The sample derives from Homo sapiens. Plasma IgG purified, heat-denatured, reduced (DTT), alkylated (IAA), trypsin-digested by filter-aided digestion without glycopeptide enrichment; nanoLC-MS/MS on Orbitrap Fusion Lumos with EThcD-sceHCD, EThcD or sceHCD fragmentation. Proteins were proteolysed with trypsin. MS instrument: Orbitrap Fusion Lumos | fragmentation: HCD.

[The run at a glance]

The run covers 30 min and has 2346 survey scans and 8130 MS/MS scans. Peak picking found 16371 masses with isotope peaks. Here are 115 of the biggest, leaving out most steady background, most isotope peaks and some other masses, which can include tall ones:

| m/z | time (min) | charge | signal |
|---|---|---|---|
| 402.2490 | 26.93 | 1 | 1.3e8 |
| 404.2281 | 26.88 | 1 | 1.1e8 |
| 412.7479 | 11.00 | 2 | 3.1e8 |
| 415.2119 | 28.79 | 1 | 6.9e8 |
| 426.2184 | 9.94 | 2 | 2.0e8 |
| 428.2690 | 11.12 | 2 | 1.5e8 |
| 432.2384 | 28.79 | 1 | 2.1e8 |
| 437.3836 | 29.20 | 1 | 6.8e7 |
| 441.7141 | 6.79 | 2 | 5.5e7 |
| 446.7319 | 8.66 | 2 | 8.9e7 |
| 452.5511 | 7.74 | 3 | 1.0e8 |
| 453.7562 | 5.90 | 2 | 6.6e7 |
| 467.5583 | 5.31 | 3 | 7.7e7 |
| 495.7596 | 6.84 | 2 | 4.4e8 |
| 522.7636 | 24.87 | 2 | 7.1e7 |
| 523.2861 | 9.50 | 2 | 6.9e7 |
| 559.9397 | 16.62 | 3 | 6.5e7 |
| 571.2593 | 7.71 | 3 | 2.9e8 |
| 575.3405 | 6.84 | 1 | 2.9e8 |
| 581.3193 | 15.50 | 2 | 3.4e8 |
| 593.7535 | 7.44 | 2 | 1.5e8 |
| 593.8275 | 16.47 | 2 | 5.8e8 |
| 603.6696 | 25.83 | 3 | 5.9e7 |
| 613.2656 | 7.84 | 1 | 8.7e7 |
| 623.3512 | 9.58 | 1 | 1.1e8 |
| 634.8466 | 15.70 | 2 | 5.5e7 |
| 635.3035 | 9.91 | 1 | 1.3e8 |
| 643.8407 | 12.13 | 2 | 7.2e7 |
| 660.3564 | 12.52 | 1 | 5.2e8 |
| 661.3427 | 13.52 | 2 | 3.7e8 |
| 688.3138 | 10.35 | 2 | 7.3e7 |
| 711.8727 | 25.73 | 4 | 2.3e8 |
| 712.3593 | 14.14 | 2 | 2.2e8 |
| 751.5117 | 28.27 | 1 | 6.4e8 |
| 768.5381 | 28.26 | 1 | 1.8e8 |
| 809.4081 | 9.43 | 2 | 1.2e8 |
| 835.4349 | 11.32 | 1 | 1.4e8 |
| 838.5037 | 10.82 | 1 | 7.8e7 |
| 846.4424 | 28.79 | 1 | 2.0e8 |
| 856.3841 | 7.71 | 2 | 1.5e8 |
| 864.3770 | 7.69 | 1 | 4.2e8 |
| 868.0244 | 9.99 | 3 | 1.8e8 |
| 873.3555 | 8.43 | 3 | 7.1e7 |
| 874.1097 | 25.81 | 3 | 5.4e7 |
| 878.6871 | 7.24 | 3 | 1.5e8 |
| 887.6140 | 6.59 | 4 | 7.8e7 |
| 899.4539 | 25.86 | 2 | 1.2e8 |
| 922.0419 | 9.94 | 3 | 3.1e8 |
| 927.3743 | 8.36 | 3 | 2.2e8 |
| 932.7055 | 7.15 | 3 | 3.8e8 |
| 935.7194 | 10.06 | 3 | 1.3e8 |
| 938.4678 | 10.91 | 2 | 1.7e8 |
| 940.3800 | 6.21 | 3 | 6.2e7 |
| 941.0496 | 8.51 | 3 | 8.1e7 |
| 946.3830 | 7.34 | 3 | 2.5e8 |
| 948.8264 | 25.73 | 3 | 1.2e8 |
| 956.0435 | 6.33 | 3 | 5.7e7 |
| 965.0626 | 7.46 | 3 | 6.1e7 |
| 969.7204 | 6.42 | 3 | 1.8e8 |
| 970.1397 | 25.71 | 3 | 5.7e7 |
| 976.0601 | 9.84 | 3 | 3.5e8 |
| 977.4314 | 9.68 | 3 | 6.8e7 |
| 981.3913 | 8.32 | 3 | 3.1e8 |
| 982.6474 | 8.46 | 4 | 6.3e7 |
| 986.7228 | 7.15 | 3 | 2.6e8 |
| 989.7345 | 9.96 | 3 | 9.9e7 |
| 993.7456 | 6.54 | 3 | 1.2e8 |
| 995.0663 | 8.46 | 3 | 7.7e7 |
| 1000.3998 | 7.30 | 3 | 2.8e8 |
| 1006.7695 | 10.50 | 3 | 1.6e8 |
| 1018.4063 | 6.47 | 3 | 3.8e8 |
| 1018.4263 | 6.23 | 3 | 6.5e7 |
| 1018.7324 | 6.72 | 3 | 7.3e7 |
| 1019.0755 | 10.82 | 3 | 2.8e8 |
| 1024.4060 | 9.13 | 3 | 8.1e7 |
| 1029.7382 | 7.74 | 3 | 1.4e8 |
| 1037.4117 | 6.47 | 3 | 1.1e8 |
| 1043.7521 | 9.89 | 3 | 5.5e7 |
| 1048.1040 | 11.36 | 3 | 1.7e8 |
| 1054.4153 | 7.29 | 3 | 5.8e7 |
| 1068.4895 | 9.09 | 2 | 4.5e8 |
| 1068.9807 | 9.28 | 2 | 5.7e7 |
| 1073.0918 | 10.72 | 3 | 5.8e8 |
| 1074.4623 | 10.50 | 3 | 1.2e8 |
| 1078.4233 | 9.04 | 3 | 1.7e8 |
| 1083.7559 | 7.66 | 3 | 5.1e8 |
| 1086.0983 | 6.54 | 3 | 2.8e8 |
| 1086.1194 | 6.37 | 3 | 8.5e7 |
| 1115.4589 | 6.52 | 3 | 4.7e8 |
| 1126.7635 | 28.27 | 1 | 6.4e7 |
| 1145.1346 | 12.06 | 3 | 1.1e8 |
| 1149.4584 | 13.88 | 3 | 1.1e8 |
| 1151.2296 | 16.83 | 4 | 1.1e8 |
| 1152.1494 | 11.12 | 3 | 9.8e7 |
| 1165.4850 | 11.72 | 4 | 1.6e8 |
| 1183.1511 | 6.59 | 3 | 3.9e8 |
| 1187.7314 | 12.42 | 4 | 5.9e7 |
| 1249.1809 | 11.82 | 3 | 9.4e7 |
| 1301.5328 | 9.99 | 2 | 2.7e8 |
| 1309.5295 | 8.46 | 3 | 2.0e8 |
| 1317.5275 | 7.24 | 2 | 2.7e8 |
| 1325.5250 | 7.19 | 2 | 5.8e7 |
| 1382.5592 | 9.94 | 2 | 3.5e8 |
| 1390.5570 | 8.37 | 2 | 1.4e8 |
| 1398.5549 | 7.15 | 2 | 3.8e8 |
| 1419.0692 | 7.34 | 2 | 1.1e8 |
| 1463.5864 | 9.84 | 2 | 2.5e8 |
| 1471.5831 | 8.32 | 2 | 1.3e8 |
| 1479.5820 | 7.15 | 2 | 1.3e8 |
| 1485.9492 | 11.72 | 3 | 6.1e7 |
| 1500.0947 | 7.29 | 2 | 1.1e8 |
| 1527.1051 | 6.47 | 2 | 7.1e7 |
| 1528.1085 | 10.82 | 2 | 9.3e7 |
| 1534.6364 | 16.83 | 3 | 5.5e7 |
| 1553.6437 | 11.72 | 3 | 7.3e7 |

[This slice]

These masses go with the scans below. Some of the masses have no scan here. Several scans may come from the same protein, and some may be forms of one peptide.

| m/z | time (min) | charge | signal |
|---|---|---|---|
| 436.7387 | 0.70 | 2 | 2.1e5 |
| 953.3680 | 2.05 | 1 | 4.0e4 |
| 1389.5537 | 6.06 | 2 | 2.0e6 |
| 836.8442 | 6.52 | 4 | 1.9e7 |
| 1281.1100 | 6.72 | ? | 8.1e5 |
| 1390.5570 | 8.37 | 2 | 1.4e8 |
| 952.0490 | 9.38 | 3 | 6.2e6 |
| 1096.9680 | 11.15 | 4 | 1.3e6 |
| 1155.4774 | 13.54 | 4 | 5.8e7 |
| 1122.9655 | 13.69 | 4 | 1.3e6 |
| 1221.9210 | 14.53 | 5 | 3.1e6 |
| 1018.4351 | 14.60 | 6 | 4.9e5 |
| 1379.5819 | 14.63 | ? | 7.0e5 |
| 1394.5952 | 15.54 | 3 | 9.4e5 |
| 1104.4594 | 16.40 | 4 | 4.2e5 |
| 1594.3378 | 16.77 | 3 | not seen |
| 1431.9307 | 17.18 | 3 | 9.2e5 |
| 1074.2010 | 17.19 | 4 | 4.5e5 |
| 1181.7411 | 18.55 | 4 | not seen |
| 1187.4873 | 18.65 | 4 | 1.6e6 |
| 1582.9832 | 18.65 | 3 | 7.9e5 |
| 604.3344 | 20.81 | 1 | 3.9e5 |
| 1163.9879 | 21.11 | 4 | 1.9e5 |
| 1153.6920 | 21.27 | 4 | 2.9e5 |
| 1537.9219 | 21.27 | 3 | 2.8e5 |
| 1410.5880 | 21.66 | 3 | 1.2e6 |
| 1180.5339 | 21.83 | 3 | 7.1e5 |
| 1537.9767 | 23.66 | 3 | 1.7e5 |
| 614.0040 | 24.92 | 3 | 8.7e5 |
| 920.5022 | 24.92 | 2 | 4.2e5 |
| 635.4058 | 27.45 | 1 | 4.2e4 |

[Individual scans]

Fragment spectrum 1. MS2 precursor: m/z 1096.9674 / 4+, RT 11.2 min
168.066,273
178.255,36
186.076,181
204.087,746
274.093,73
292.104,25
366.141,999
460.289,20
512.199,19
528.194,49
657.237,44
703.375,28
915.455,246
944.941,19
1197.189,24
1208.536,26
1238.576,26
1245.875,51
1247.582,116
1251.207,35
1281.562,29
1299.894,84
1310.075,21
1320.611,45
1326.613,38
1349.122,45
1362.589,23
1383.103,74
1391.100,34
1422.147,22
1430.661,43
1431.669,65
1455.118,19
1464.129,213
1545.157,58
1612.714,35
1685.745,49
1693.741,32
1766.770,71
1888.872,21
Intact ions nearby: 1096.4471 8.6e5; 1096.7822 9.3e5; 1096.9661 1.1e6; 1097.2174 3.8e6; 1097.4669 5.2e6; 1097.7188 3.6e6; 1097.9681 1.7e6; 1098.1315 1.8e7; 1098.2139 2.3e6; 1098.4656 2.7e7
First choice: no confident match

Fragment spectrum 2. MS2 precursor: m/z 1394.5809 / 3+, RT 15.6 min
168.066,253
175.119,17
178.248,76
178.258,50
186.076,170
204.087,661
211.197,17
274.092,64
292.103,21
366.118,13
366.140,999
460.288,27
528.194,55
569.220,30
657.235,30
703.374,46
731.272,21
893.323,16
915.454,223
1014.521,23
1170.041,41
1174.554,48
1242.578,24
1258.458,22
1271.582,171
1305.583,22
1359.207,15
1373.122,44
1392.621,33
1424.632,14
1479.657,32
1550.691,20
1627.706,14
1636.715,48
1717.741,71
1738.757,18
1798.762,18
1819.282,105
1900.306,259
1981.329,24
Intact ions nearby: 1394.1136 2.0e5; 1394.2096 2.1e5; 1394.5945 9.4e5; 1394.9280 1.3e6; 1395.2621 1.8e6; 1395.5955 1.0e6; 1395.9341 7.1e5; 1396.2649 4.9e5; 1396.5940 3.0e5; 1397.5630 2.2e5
First choice: GLTFQQNASSMC(cam)VPDQDTAIR plus an N-glycan near 1841 Da; its composition is open, taking the precursor as the M+2 isotope peak - 0.90
Assigned peaks: HexHexNAc oxonium (366.14), HexNAc oxonium (204.09), HexNAc-2H2O oxonium (168.07), y8 (915.45), Y1²⁺ (1271.58), HexNAc-H2O oxonium (186.08), NeuAc-H2O oxonium (274.09), Hex2HexNAc oxonium (528.19), b15 (1636.72), y10 (1174.55), y6 (703.37), Y2²⁺ (1373.12), Y0²⁺ (1170.04), y12 (1392.62), y13 (1479.66), HexHexNAcNeuAc oxonium (657.24), y4 (460.29), y9 (1014.52), y11 (1305.58), NeuAc oxonium (292.10), y14 (1550.69), y1 (175.12), b13 (1424.63)

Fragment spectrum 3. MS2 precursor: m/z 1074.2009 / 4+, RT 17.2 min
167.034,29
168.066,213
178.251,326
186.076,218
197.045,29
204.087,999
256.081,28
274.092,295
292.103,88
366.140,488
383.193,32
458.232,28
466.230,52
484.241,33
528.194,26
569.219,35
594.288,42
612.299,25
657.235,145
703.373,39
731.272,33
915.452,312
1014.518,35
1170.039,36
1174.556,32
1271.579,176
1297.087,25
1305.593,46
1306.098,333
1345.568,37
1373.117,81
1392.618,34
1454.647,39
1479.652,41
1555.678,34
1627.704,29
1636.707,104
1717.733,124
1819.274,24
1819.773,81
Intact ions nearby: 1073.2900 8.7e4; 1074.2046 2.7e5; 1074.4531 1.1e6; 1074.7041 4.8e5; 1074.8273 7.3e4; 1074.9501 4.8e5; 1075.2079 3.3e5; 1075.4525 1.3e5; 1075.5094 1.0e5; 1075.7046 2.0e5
First choice: GLTFQQN(HexNAc5Hex4NeuAc1)ASSMC(cam)VPDQDTAIR - 0.90
Assigned peaks: HexNAc oxonium (204.09), HexHexNAc oxonium (366.14), y8 (915.45), NeuAc-H2O oxonium (274.09), HexNAc-H2O oxonium (186.08), HexNAc-2H2O oxonium (168.07), Y1²⁺ (1271.58), HexHexNAcNeuAc oxonium (657.24), b15 (1636.71), NeuAc oxonium (292.10), Y2²⁺ (1373.12), y11 (1305.59), y13 (1479.65), y6 (703.37), Y0²⁺ (1170.04), y9 (1014.52), y12 (1392.62), y10 (1174.56), y8²⁺ (458.23), Hex2HexNAc oxonium (528.19)

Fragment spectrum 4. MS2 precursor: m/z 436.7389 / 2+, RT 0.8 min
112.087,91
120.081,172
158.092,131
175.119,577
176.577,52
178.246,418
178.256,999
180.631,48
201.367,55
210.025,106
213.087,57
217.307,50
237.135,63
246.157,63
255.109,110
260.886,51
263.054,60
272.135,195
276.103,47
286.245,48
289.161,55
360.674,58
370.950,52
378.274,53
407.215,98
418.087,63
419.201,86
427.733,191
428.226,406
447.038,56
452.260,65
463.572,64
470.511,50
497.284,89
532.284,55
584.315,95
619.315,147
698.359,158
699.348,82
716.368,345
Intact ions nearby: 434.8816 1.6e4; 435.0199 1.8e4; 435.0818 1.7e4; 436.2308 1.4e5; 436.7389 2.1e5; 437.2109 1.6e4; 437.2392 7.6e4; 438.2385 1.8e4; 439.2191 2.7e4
First choice: RPSGVSNR - 0.99
Assigned peaks: y1 (175.12), prec-NH3²⁺ (428.23), y7 (716.37), y2-NH3 (272.14), prec-H2O²⁺ (427.73), b7 (698.36), y6 (619.32), y1-NH3 (158.09), b6 (584.32), imm(R-NH3) (112.09), b5 (497.28), y7-NH3 (699.35), b2-NH3 (237.14), y2 (289.16), y5 (532.28)

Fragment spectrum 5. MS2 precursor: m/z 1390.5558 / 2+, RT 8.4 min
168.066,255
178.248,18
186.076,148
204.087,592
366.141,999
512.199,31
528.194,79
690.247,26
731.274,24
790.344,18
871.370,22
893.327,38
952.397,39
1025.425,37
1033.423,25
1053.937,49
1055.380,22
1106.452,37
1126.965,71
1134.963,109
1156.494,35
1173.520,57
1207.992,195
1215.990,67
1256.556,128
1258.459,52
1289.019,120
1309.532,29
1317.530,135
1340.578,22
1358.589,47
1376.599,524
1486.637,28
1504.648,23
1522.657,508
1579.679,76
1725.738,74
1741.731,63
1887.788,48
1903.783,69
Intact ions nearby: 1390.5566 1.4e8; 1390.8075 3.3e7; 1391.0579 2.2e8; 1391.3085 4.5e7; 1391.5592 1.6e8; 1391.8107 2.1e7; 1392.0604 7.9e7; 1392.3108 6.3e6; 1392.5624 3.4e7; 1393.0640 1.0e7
First choice: none found

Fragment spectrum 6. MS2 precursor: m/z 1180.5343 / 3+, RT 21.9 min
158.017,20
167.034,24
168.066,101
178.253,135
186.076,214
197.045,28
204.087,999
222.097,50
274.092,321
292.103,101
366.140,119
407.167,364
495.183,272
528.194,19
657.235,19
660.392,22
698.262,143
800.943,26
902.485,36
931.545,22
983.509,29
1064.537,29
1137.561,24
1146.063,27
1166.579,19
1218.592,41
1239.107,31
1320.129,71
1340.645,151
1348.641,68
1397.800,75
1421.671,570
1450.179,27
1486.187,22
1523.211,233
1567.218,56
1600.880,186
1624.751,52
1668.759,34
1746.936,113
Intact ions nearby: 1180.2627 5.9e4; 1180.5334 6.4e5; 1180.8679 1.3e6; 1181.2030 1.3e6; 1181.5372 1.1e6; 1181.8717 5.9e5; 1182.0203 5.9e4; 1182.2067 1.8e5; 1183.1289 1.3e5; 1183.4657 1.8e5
First choice: no confident match

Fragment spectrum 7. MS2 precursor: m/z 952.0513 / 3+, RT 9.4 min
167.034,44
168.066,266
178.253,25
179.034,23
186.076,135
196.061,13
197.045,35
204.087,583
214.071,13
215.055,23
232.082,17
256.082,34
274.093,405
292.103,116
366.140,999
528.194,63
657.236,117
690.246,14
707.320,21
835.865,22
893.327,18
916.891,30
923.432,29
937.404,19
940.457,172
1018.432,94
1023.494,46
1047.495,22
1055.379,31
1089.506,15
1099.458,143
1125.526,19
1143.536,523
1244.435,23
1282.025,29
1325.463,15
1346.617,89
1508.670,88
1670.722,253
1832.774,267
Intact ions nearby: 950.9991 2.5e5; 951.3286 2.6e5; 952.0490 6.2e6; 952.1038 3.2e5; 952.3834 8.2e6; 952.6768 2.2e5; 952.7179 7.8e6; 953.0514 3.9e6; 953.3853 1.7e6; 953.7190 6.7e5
First choice: no peptide assigned

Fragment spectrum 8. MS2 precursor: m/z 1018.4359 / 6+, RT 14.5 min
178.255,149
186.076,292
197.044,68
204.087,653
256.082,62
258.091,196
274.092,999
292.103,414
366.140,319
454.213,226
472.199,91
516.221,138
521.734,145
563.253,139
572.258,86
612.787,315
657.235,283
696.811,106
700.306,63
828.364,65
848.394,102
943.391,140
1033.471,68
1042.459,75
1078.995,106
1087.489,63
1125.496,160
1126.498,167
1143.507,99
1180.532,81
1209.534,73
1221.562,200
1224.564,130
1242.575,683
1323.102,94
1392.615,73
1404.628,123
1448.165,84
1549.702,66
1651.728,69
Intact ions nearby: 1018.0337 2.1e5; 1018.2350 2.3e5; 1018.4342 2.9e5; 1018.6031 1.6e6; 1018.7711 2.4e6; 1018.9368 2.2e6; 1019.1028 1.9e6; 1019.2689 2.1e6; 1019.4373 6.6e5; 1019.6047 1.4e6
First choice: not identified

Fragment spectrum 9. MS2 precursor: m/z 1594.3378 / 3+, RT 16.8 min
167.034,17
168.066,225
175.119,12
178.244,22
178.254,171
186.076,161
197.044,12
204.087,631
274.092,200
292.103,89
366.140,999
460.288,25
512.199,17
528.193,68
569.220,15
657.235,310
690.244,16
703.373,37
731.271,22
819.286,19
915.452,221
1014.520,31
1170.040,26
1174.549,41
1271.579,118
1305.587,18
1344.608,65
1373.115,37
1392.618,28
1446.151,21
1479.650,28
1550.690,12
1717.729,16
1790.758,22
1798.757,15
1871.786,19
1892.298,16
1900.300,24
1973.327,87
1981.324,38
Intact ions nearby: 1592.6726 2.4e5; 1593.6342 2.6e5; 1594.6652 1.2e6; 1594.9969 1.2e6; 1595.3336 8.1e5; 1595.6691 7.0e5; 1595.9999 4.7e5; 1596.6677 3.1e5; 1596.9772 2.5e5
First choice: GLTFQQNASSMC(cam)VPDQDTAIR, glycosylated (about 2442 Da of glycan, composition uncertain) - 0.90
Assigned peaks: HexHexNAc oxonium (366.14), HexNAc oxonium (204.09), HexNAc-2H2O oxonium (168.07), y8 (915.45), HexNAc-H2O oxonium (186.08), Y1²⁺ (1271.58), Hex2HexNAc oxonium (528.19), Y1+Fuc²⁺ (1344.61), y10 (1174.55), y6 (703.37), Y2²⁺ (1373.12), y9 (1014.52), y12 (1392.62), y13 (1479.65), Y0²⁺ (1170.04), y4 (460.29), Y2+Fuc²⁺ (1446.15), y11 (1305.59), HexHexNAcFuc oxonium (512.20), y1 (175.12), y14 (1550.69)

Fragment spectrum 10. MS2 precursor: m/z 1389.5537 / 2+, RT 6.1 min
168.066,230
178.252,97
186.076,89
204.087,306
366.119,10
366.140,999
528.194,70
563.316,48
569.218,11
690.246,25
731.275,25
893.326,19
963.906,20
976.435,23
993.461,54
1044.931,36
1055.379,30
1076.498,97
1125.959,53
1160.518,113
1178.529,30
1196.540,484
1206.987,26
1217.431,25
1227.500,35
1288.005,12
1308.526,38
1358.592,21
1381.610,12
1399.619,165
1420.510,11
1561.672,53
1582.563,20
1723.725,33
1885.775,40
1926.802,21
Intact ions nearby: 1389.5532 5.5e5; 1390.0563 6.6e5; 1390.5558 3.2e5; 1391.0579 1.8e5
First choice: none found

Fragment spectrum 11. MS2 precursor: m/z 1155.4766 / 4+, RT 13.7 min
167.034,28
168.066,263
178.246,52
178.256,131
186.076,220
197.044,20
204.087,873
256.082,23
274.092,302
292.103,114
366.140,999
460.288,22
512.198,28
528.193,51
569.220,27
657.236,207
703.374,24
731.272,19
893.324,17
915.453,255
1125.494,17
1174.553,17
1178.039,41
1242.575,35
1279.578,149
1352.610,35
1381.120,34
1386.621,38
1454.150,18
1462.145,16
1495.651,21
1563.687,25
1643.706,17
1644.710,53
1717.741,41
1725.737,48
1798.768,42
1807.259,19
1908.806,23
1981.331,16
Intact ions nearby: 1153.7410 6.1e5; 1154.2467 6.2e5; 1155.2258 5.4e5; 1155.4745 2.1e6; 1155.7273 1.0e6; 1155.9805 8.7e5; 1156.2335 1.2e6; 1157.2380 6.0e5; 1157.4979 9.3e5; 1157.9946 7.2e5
First choice: GLTFQQN(HexNAc5Hex5Fuc1NeuAc1)ASSM(ox)C(cam)VPDQDTAIR selected as M+1 - 0.90
Assigned peaks: HexHexNAc oxonium (366.14), HexNAc oxonium (204.09), NeuAc-H2O oxonium (274.09), HexNAc-2H2O oxonium (168.07), y8 (915.45), HexNAc-H2O oxonium (186.08), HexHexNAcNeuAc oxonium (657.24), Y1²⁺ (1279.58), NeuAc oxonium (292.10), Hex2HexNAc oxonium (528.19), Y0²⁺ (1178.04), Y1+Fuc²⁺ (1352.61), Y2²⁺ (1381.12), HexHexNAcFuc oxonium (512.20), y6 (703.37), y4 (460.29), y13 (1495.65), Y2+Fuc²⁺ (1454.15), y10 (1174.55), Y3²⁺ (1462.15)

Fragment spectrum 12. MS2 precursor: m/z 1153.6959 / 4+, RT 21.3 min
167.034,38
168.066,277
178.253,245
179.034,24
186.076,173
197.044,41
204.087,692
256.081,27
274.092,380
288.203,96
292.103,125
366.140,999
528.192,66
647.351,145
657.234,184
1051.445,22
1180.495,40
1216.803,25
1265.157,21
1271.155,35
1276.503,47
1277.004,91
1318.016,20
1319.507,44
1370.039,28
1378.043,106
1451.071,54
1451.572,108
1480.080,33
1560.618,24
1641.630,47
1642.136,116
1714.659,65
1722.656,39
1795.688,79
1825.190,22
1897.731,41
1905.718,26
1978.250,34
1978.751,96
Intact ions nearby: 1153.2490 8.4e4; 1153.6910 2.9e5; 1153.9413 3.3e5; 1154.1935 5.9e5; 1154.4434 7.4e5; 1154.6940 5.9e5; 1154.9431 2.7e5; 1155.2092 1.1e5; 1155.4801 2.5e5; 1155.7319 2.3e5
First choice: N(HexNAc4Hex5Fuc1NeuAc1)TC(cam)NHDEDTWVEC(cam)EDPFDLR - 0.90
Assigned peaks: HexHexNAc oxonium (366.14), HexNAc oxonium (204.09), NeuAc-H2O oxonium (274.09), HexNAc-2H2O oxonium (168.07), HexHexNAcNeuAc oxonium (657.23), HexNAc-H2O oxonium (186.08), y5 (647.35), NeuAc oxonium (292.10), Y4²⁺+i (1642.14), Y1+Fuc²⁺+i (1451.57), Y1²⁺ (1378.04), y2 (288.20), Y0²⁺+i (1277.00), Hex2HexNAc oxonium (528.19), Y1+Fuc²⁺ (1451.07), Y0²⁺ (1276.50), Y4²⁺ (1641.63), y9 (1180.50), Y5²⁺ (1722.66), Y3²⁺ (1560.62), y8 (1051.45)

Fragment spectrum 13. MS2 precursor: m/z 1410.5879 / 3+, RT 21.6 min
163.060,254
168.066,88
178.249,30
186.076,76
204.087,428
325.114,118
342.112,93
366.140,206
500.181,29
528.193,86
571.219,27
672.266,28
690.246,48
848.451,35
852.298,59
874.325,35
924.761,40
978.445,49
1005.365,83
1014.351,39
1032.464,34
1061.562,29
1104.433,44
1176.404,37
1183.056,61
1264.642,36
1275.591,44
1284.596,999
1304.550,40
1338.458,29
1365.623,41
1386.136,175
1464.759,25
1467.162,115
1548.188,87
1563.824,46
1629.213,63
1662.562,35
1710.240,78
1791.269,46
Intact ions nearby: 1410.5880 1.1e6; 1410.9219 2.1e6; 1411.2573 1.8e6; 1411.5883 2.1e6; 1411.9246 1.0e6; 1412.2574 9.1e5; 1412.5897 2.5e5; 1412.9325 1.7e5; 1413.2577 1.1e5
First choice: STGKPTLYN(HexNAc2Hex9)VSLVMSDTAGTC(cam)Y - 0.90
Assigned peaks: Y1²⁺ (1284.60), HexNAc oxonium (204.09), HexHexNAc oxonium (366.14), Y2²⁺ (1386.14), Y3²⁺ (1467.16), y2 (342.11), HexNAc-2H2O oxonium (168.07), Y4²⁺ (1548.19), Hex2HexNAc oxonium (528.19), y9 (1005.37), HexNAc-H2O oxonium (186.08), Y5²⁺ (1629.21), Y0²⁺ (1183.06), Y3³⁺ (978.45), y10 (1104.43), y12 (1304.55), b8 (848.45), y8 (874.33), Y4³⁺ (1032.46), b10 (1061.56), y4 (500.18), y6 (672.27), y5 (571.22)

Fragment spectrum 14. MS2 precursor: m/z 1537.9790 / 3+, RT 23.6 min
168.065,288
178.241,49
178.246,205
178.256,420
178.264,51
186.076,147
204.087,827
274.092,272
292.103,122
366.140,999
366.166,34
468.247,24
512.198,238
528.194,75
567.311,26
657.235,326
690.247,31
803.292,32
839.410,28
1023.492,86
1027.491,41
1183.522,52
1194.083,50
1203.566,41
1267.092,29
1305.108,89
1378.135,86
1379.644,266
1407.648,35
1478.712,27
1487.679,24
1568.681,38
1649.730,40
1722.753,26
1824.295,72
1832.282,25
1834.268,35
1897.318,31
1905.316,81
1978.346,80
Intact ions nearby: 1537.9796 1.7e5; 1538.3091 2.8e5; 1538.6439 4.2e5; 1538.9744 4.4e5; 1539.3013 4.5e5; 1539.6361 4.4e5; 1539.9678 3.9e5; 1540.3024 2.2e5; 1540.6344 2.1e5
First choice: NVSC(cam)PQLEVPVC(cam)PSGFQLSC(cam)K with an N-glycan of about 2206 Da, composition not settled - 0.90
Assigned peaks: HexHexNAc oxonium (366.14), HexNAc oxonium (204.09), HexHexNAcNeuAc oxonium (657.24), HexNAc-2H2O oxonium (168.07), NeuAc-H2O oxonium (274.09), y12 (1379.64), HexHexNAcFuc oxonium (512.20), HexNAc-H2O oxonium (186.08), NeuAc oxonium (292.10), Y1²⁺ (1305.11), y9 (1023.49), Y1+Fuc²⁺ (1378.14), Hex2HexNAc oxonium (528.19), y10 (1183.52), b9 (1027.49), Y0²⁺ (1203.57), Y5²⁺ (1649.73), y7 (839.41), y13 (1478.71), int(PQLEV) (567.31), Y3²⁺ (1487.68), int(PQLE) (468.25)

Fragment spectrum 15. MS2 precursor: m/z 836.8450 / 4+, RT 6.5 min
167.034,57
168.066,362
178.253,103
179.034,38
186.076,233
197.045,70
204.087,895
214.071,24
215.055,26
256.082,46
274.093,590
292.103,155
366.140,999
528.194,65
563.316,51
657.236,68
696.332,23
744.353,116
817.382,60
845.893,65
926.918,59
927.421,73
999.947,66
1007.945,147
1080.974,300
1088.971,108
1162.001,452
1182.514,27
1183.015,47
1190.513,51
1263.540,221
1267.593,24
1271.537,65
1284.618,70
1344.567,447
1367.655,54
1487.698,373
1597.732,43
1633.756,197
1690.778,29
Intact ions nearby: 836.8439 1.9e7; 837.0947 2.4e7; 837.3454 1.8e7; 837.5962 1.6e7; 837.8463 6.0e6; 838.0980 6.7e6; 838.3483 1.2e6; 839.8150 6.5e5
First choice: unassigned

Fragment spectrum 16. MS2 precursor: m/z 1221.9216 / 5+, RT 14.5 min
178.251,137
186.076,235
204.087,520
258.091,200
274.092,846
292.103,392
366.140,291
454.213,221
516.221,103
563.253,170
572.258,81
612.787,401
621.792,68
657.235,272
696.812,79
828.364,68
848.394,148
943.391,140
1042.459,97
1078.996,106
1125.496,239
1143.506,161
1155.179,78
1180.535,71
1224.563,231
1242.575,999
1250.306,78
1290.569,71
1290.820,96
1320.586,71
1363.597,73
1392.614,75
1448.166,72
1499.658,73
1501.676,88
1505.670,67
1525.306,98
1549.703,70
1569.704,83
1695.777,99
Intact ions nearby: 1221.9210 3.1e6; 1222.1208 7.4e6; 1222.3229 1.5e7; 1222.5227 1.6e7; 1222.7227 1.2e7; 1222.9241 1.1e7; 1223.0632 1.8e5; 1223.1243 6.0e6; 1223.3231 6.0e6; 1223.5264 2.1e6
First choice: no reliable match

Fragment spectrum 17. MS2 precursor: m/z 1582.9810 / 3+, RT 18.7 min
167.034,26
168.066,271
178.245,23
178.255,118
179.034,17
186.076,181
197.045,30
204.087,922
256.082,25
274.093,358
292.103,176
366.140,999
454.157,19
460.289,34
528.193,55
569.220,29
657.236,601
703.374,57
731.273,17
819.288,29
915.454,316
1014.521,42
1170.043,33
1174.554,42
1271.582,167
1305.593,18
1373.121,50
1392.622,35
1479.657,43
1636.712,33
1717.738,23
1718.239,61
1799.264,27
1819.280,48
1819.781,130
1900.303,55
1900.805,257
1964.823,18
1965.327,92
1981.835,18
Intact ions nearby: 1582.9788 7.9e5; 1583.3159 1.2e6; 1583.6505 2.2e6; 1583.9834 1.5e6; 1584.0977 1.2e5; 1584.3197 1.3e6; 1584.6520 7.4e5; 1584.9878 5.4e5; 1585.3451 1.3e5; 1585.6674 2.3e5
First choice: GLTFQQN(HexNAc5Hex5NeuAc2)ASSMC(cam)VPDQDTAIR - 0.90
Assigned peaks: HexHexNAc oxonium (366.14), HexNAc oxonium (204.09), HexHexNAcNeuAc oxonium (657.24), NeuAc-H2O oxonium (274.09), y8 (915.45), HexNAc-2H2O oxonium (168.07), HexNAc-H2O oxonium (186.08), NeuAc oxonium (292.10), Y1²⁺ (1271.58), y6 (703.37), Hex2HexNAc oxonium (528.19), Y2²⁺ (1373.12), y13 (1479.66), y10 (1174.55), y9 (1014.52), y12 (1392.62), y4 (460.29), b15 (1636.71), Y0²⁺ (1170.04), y11 (1305.59)

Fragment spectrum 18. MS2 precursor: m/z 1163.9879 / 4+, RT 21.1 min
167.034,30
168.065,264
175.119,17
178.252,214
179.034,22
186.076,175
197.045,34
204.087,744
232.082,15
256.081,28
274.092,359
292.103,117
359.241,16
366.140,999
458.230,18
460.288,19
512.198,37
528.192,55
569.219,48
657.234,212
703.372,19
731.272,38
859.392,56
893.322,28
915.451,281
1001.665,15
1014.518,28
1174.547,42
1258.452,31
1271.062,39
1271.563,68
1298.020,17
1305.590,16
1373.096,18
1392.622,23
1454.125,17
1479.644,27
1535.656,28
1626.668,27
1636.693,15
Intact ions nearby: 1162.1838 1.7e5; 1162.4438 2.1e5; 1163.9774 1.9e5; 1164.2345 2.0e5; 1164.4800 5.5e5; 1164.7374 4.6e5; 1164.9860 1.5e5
First choice: unidentified

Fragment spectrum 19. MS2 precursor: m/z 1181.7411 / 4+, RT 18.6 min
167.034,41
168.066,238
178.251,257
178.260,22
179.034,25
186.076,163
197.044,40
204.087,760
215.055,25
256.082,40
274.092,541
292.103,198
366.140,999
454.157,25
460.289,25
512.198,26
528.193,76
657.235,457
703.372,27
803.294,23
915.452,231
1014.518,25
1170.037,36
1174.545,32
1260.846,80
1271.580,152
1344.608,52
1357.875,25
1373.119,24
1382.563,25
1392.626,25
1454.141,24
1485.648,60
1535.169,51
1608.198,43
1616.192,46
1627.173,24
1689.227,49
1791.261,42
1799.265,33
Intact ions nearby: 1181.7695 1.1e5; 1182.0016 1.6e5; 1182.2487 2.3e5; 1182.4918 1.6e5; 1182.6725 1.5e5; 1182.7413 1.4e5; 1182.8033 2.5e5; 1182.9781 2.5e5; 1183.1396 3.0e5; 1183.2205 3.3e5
First choice: GLTFQQN(HexNAc4Hex7Fuc1NeuAc1)ASSMC(cam)VPDQDTAIR selected as M+1 - 0.90
Assigned peaks: HexHexNAc oxonium (366.14), HexNAc oxonium (204.09), NeuAc-H2O oxonium (274.09), HexHexNAcNeuAc oxonium (657.24), HexNAc-2H2O oxonium (168.07), y8 (915.45), NeuAc oxonium (292.10), HexNAc-H2O oxonium (186.08), Y1²⁺ (1271.58), Hex2HexNAc oxonium (528.19), Y1+Fuc²⁺ (1344.61), Y4²⁺ (1535.17), Y5²⁺ (1616.19), Y0²⁺ (1170.04), y10 (1174.55), y6 (703.37), HexHexNAcFuc oxonium (512.20), y9 (1014.52), y12 (1392.63), y4 (460.29), Y3²⁺ (1454.14), Y2²⁺ (1373.12)

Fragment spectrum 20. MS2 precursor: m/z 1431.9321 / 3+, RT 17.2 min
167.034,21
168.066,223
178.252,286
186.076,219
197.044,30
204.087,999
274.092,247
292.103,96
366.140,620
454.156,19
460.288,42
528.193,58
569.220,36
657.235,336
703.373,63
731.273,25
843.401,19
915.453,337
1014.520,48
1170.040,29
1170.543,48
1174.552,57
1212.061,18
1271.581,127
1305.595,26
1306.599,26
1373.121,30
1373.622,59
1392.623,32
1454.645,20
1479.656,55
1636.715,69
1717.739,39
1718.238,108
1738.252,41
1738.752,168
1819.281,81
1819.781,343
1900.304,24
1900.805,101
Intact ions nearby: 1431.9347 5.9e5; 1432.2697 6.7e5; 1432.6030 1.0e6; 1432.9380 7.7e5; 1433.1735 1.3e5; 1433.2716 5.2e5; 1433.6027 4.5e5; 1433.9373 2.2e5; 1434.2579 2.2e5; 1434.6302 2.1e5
First choice: GLTFQQN(HexNAc5Hex4NeuAc1)ASSMC(cam)VPDQDTAIR - 0.90
Assigned peaks: HexNAc oxonium (204.09), HexHexNAc oxonium (366.14), y8 (915.45), HexHexNAcNeuAc oxonium (657.24), NeuAc-H2O oxonium (274.09), HexNAc-2H2O oxonium (168.07), HexNAc-H2O oxonium (186.08), Y1²⁺ (1271.58), NeuAc oxonium (292.10), b15 (1636.72), y6 (703.37), Y2²⁺+i (1373.62), Hex2HexNAc oxonium (528.19), y10 (1174.55), y13 (1479.66), y9 (1014.52), Y0²⁺+i (1170.54), y4 (460.29), y12 (1392.62), Y2²⁺ (1373.12), Y0²⁺ (1170.04), y11+i (1306.60), y11 (1305.60), b8-NH3 (843.40)

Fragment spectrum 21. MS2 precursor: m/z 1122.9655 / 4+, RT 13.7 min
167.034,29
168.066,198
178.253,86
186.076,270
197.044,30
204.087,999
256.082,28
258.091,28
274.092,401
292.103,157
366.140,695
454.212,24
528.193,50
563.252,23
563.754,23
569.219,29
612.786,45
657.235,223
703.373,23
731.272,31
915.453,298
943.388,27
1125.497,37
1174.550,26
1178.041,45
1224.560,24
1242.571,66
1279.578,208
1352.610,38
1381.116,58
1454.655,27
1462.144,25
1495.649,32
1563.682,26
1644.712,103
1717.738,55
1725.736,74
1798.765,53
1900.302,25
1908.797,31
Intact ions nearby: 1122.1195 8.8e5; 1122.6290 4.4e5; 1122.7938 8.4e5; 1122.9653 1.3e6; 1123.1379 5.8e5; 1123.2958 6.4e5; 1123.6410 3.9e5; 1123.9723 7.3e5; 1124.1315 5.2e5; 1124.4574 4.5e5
First choice: GLTFQQNASSM(ox)C(cam)VPDQDTAIR with an N-glycan of about 2134 Da, composition not settled - 0.90
Assigned peaks: HexNAc oxonium (204.09), HexHexNAc oxonium (366.14), y8 (915.45), HexNAc-H2O oxonium (186.08), Y1²⁺ (1279.58), HexNAc-2H2O oxonium (168.07), Y2²⁺ (1381.12), Hex2HexNAc oxonium (528.19), Y0²⁺ (1178.04), Y1+Fuc²⁺ (1352.61), y13 (1495.65), y10 (1174.55), Y3²⁺ (1462.14), y6 (703.37)

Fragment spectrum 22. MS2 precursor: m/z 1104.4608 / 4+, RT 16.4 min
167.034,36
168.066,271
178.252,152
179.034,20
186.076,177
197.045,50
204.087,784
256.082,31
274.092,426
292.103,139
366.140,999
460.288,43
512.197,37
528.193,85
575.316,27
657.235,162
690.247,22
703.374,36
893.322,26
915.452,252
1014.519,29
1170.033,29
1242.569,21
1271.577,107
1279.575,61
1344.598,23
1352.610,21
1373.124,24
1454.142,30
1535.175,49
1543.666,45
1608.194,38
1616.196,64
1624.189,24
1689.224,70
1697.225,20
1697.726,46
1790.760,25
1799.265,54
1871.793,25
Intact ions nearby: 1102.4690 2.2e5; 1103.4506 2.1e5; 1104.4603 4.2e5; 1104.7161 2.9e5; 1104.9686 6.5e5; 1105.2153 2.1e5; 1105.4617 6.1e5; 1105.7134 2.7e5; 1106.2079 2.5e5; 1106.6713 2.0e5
First choice: GLTFQQNASSMC(cam)VPDQDTAIR plus an N-glycan near 2076 Da; its composition is open - 0.90
Assigned peaks: HexHexNAc oxonium (366.14), HexNAc oxonium (204.09), NeuAc-H2O oxonium (274.09), HexNAc-2H2O oxonium (168.07), y8 (915.45), HexNAc-H2O oxonium (186.08), HexHexNAcNeuAc oxonium (657.24), NeuAc oxonium (292.10), Y1²⁺ (1271.58), Hex2HexNAc oxonium (528.19), Y5²⁺ (1616.20), Y4²⁺ (1535.18), y4 (460.29), y6 (703.37), Y3²⁺ (1454.14), y9 (1014.52), Y0²⁺ (1170.03), y5 (575.32), Y2²⁺ (1373.12)

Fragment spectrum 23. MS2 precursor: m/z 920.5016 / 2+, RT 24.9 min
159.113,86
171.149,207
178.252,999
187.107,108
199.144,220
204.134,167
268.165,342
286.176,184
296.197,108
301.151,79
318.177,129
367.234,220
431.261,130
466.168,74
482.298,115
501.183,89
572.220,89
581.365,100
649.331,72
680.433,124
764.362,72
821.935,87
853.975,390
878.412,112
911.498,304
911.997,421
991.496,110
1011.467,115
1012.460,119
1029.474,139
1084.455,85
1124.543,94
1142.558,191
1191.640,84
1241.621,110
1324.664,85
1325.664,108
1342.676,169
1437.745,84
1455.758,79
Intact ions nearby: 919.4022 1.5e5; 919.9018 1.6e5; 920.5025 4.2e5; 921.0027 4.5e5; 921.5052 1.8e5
First choice: VVSVLTVLHQDW(diox)LNGK - 0.90
Assigned peaks: prec-H2O²⁺+i (912.00), b3-H2O (268.17), prec-H2O²⁺ (911.50), b2 (199.14), b4-H2O (367.23), a2 (171.15), y9 (1142.56), b3 (286.18), y11 (1342.68), y2 (204.13), y8 (1029.47), y4 (431.26), y3 (318.18), b7-H2O (680.43), y8-H2O (1011.47), y10 (1241.62), y11-H2O+i (1325.66), y2-NH3 (187.11), b6-H2O (581.37), y9-H2O (1124.54), y11-H2O (1324.66), y12-H2O (1437.75), y12 (1455.76), y3-NH3 (301.15), y6 (764.36), y5 (649.33)

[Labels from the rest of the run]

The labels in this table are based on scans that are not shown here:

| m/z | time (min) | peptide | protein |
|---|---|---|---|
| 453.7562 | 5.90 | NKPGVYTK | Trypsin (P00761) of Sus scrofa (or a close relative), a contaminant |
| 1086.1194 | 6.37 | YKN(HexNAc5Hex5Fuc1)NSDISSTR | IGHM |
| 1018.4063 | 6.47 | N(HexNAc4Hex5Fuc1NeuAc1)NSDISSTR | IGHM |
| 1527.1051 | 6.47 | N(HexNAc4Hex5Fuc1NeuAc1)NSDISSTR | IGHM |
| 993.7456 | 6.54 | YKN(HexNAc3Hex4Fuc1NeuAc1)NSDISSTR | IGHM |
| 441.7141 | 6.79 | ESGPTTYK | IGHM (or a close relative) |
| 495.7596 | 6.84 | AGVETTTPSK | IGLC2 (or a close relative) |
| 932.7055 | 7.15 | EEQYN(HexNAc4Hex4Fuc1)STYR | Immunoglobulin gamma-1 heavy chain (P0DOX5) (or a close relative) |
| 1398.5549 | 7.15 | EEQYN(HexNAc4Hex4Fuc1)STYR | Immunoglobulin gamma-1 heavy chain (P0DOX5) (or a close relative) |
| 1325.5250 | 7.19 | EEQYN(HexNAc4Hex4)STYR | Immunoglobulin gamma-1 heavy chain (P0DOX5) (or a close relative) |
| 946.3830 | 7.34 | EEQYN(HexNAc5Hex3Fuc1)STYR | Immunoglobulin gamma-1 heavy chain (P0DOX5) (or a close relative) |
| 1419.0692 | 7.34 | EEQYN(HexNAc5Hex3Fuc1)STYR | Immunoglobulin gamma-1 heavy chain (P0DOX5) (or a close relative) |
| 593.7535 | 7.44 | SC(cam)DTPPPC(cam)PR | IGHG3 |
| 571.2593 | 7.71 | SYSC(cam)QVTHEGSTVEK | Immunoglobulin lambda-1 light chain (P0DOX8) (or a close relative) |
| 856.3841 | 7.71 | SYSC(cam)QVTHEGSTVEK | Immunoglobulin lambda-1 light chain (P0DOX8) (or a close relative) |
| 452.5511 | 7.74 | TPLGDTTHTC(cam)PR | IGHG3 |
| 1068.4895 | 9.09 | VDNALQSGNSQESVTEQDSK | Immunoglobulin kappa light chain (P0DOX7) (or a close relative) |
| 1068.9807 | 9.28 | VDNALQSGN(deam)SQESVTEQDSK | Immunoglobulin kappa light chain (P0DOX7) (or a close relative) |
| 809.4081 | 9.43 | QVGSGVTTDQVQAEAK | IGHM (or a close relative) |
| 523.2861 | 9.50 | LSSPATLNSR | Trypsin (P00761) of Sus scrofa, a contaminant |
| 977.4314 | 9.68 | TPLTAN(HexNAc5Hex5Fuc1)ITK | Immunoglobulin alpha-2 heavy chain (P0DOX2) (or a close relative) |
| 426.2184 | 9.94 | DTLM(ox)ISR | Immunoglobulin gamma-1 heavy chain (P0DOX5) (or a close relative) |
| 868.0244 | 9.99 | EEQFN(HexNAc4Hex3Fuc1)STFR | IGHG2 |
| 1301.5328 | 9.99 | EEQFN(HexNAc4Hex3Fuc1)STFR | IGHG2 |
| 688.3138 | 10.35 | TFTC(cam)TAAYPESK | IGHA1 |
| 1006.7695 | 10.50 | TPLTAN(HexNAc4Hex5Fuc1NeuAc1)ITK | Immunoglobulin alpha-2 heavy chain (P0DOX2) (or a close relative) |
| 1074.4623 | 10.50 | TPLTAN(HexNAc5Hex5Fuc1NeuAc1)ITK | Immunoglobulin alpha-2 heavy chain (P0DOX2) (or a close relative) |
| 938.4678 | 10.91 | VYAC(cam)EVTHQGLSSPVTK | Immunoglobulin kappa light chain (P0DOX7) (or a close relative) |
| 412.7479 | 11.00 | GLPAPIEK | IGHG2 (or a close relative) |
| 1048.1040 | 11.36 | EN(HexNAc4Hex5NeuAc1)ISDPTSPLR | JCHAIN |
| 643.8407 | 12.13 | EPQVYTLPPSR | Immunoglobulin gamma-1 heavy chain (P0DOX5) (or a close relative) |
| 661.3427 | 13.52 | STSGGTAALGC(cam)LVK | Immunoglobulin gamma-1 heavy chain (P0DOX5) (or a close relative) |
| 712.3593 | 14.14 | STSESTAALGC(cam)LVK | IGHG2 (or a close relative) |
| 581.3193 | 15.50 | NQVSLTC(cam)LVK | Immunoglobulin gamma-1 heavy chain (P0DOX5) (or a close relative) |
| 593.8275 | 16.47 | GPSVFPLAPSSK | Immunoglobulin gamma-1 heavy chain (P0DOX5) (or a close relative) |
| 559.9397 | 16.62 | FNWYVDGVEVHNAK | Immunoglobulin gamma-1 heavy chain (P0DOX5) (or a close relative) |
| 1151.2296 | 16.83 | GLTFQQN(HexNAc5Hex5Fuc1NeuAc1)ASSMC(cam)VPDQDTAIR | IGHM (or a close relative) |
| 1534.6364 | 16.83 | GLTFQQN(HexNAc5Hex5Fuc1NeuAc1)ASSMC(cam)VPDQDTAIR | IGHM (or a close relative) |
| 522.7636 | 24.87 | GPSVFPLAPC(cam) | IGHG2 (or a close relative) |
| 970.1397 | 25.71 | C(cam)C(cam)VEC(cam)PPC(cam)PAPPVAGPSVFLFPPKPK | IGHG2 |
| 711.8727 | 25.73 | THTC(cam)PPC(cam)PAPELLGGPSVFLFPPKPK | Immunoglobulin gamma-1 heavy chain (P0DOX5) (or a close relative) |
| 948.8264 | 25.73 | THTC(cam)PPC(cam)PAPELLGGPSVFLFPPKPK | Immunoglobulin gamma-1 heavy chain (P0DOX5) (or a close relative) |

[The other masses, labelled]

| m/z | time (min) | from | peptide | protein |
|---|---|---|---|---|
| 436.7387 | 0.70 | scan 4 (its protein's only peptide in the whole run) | RPSGVSNR | IGLV2-14 (or a close relative) (rests on one peptide) |
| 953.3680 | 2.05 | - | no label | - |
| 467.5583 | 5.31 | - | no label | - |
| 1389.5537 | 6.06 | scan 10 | no label | - |
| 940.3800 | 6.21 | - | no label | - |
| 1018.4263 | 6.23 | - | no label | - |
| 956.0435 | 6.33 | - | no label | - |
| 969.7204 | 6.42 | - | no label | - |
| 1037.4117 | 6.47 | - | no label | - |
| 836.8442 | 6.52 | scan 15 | no label | - |
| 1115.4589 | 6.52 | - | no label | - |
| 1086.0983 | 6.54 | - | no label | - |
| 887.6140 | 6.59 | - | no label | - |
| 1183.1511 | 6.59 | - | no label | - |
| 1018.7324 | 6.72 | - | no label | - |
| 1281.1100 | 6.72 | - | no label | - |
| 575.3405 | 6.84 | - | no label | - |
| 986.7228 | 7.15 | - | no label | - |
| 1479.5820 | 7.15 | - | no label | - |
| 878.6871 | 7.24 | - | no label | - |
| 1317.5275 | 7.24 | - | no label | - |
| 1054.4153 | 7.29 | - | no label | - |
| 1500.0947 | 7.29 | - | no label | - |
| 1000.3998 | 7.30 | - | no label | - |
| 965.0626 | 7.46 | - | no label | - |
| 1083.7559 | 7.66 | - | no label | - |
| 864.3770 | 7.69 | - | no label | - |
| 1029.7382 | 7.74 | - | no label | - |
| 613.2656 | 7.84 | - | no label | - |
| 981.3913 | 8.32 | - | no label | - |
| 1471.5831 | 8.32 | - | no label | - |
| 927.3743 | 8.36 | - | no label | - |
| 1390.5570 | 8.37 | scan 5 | no label | - |
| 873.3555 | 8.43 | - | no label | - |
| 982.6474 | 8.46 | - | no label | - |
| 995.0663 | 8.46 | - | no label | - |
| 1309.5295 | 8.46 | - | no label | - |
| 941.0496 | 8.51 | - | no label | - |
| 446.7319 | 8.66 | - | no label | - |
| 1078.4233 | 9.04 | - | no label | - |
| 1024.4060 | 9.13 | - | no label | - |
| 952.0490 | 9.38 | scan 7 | no label | - |
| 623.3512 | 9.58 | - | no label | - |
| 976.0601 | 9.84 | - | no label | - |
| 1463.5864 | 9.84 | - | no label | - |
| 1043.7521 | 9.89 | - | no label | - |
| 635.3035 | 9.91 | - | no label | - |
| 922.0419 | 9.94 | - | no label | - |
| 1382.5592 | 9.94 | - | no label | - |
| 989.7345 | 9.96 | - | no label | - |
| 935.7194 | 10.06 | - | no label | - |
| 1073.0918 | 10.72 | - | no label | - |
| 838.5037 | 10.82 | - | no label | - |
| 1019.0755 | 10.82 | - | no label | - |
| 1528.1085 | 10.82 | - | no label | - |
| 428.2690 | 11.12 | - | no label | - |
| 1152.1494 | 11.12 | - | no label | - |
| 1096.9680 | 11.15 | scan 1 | no label | - |
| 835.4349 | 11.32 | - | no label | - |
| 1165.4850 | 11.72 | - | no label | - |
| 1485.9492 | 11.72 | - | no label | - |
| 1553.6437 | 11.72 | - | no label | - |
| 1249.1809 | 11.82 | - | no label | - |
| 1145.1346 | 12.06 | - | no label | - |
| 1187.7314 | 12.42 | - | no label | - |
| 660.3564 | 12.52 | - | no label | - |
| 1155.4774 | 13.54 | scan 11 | GLTFQQN(HexNAc5Hex5Fuc1NeuAc1)ASSM(ox)C(cam)VPDQDTAIR selected as M+1 | IGHM (or a close relative) |
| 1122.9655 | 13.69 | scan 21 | GLTFQQNASSM(ox)C(cam)VPDQDTAIR, glycosylated (about 2134 Da of glycan, composition uncertain) | IGHM (or a close relative) |
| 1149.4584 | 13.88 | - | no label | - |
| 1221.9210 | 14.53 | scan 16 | no label | - |
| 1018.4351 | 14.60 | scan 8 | no label | - |
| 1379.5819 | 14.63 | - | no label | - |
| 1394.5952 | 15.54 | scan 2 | GLTFQQNASSMC(cam)VPDQDTAIR plus an N-glycan near 1841 Da; its composition is open, taking the precursor as the M+2 isotope peak | IGHM (or a close relative) |
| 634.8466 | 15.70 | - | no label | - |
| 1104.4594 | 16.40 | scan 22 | GLTFQQNASSMC(cam)VPDQDTAIR carrying about 2076 Da of N-glycan of unsettled composition | IGHM (or a close relative) |
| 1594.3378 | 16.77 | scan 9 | GLTFQQNASSMC(cam)VPDQDTAIR with an N-glycan of about 2442 Da, composition not settled | IGHM (or a close relative) |
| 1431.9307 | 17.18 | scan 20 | GLTFQQN(HexNAc5Hex4NeuAc1)ASSMC(cam)VPDQDTAIR | IGHM (or a close relative) |
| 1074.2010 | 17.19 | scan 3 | GLTFQQN(HexNAc5Hex4NeuAc1)ASSMC(cam)VPDQDTAIR | IGHM (or a close relative) |
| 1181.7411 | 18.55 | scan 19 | GLTFQQN(HexNAc4Hex7Fuc1NeuAc1)ASSMC(cam)VPDQDTAIR selected as M+1 | IGHM (or a close relative) |
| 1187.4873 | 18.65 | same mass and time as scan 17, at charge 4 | GLTFQQN(HexNAc5Hex5NeuAc2)ASSMC(cam)VPDQDTAIR | IGHM (or a close relative) |
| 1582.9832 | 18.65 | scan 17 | GLTFQQN(HexNAc5Hex5NeuAc2)ASSMC(cam)VPDQDTAIR | IGHM (or a close relative) |
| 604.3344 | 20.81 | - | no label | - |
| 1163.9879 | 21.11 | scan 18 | no label | - |
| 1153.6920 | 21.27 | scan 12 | N(HexNAc4Hex5Fuc1NeuAc1)TC(cam)NHDEDTWVEC(cam)EDPFDLR | CD5L |
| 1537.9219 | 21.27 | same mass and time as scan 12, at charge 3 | N(HexNAc4Hex5Fuc1NeuAc1)TC(cam)NHDEDTWVEC(cam)EDPFDLR | CD5L |
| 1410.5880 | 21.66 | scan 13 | STGKPTLYN(HexNAc2Hex9)VSLVMSDTAGTC(cam)Y | Immunoglobulin mu heavy chain (P0DOX6) |
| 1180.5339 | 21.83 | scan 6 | no label | - |
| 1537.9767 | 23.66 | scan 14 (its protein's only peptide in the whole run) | NVSC(cam)PQLEVPVC(cam)PSGFQLSC(cam)K, glycosylated (about 2206 Da of glycan, composition uncertain) | VWF (rests on one peptide) |
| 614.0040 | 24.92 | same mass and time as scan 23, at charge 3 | VVSVLTVLHQDW(diox)LNGK | Immunoglobulin gamma-1 heavy chain (P0DOX5) (or a close relative) |
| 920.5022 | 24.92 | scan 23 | VVSVLTVLHQDW(diox)LNGK | Immunoglobulin gamma-1 heavy chain (P0DOX5) (or a close relative) |
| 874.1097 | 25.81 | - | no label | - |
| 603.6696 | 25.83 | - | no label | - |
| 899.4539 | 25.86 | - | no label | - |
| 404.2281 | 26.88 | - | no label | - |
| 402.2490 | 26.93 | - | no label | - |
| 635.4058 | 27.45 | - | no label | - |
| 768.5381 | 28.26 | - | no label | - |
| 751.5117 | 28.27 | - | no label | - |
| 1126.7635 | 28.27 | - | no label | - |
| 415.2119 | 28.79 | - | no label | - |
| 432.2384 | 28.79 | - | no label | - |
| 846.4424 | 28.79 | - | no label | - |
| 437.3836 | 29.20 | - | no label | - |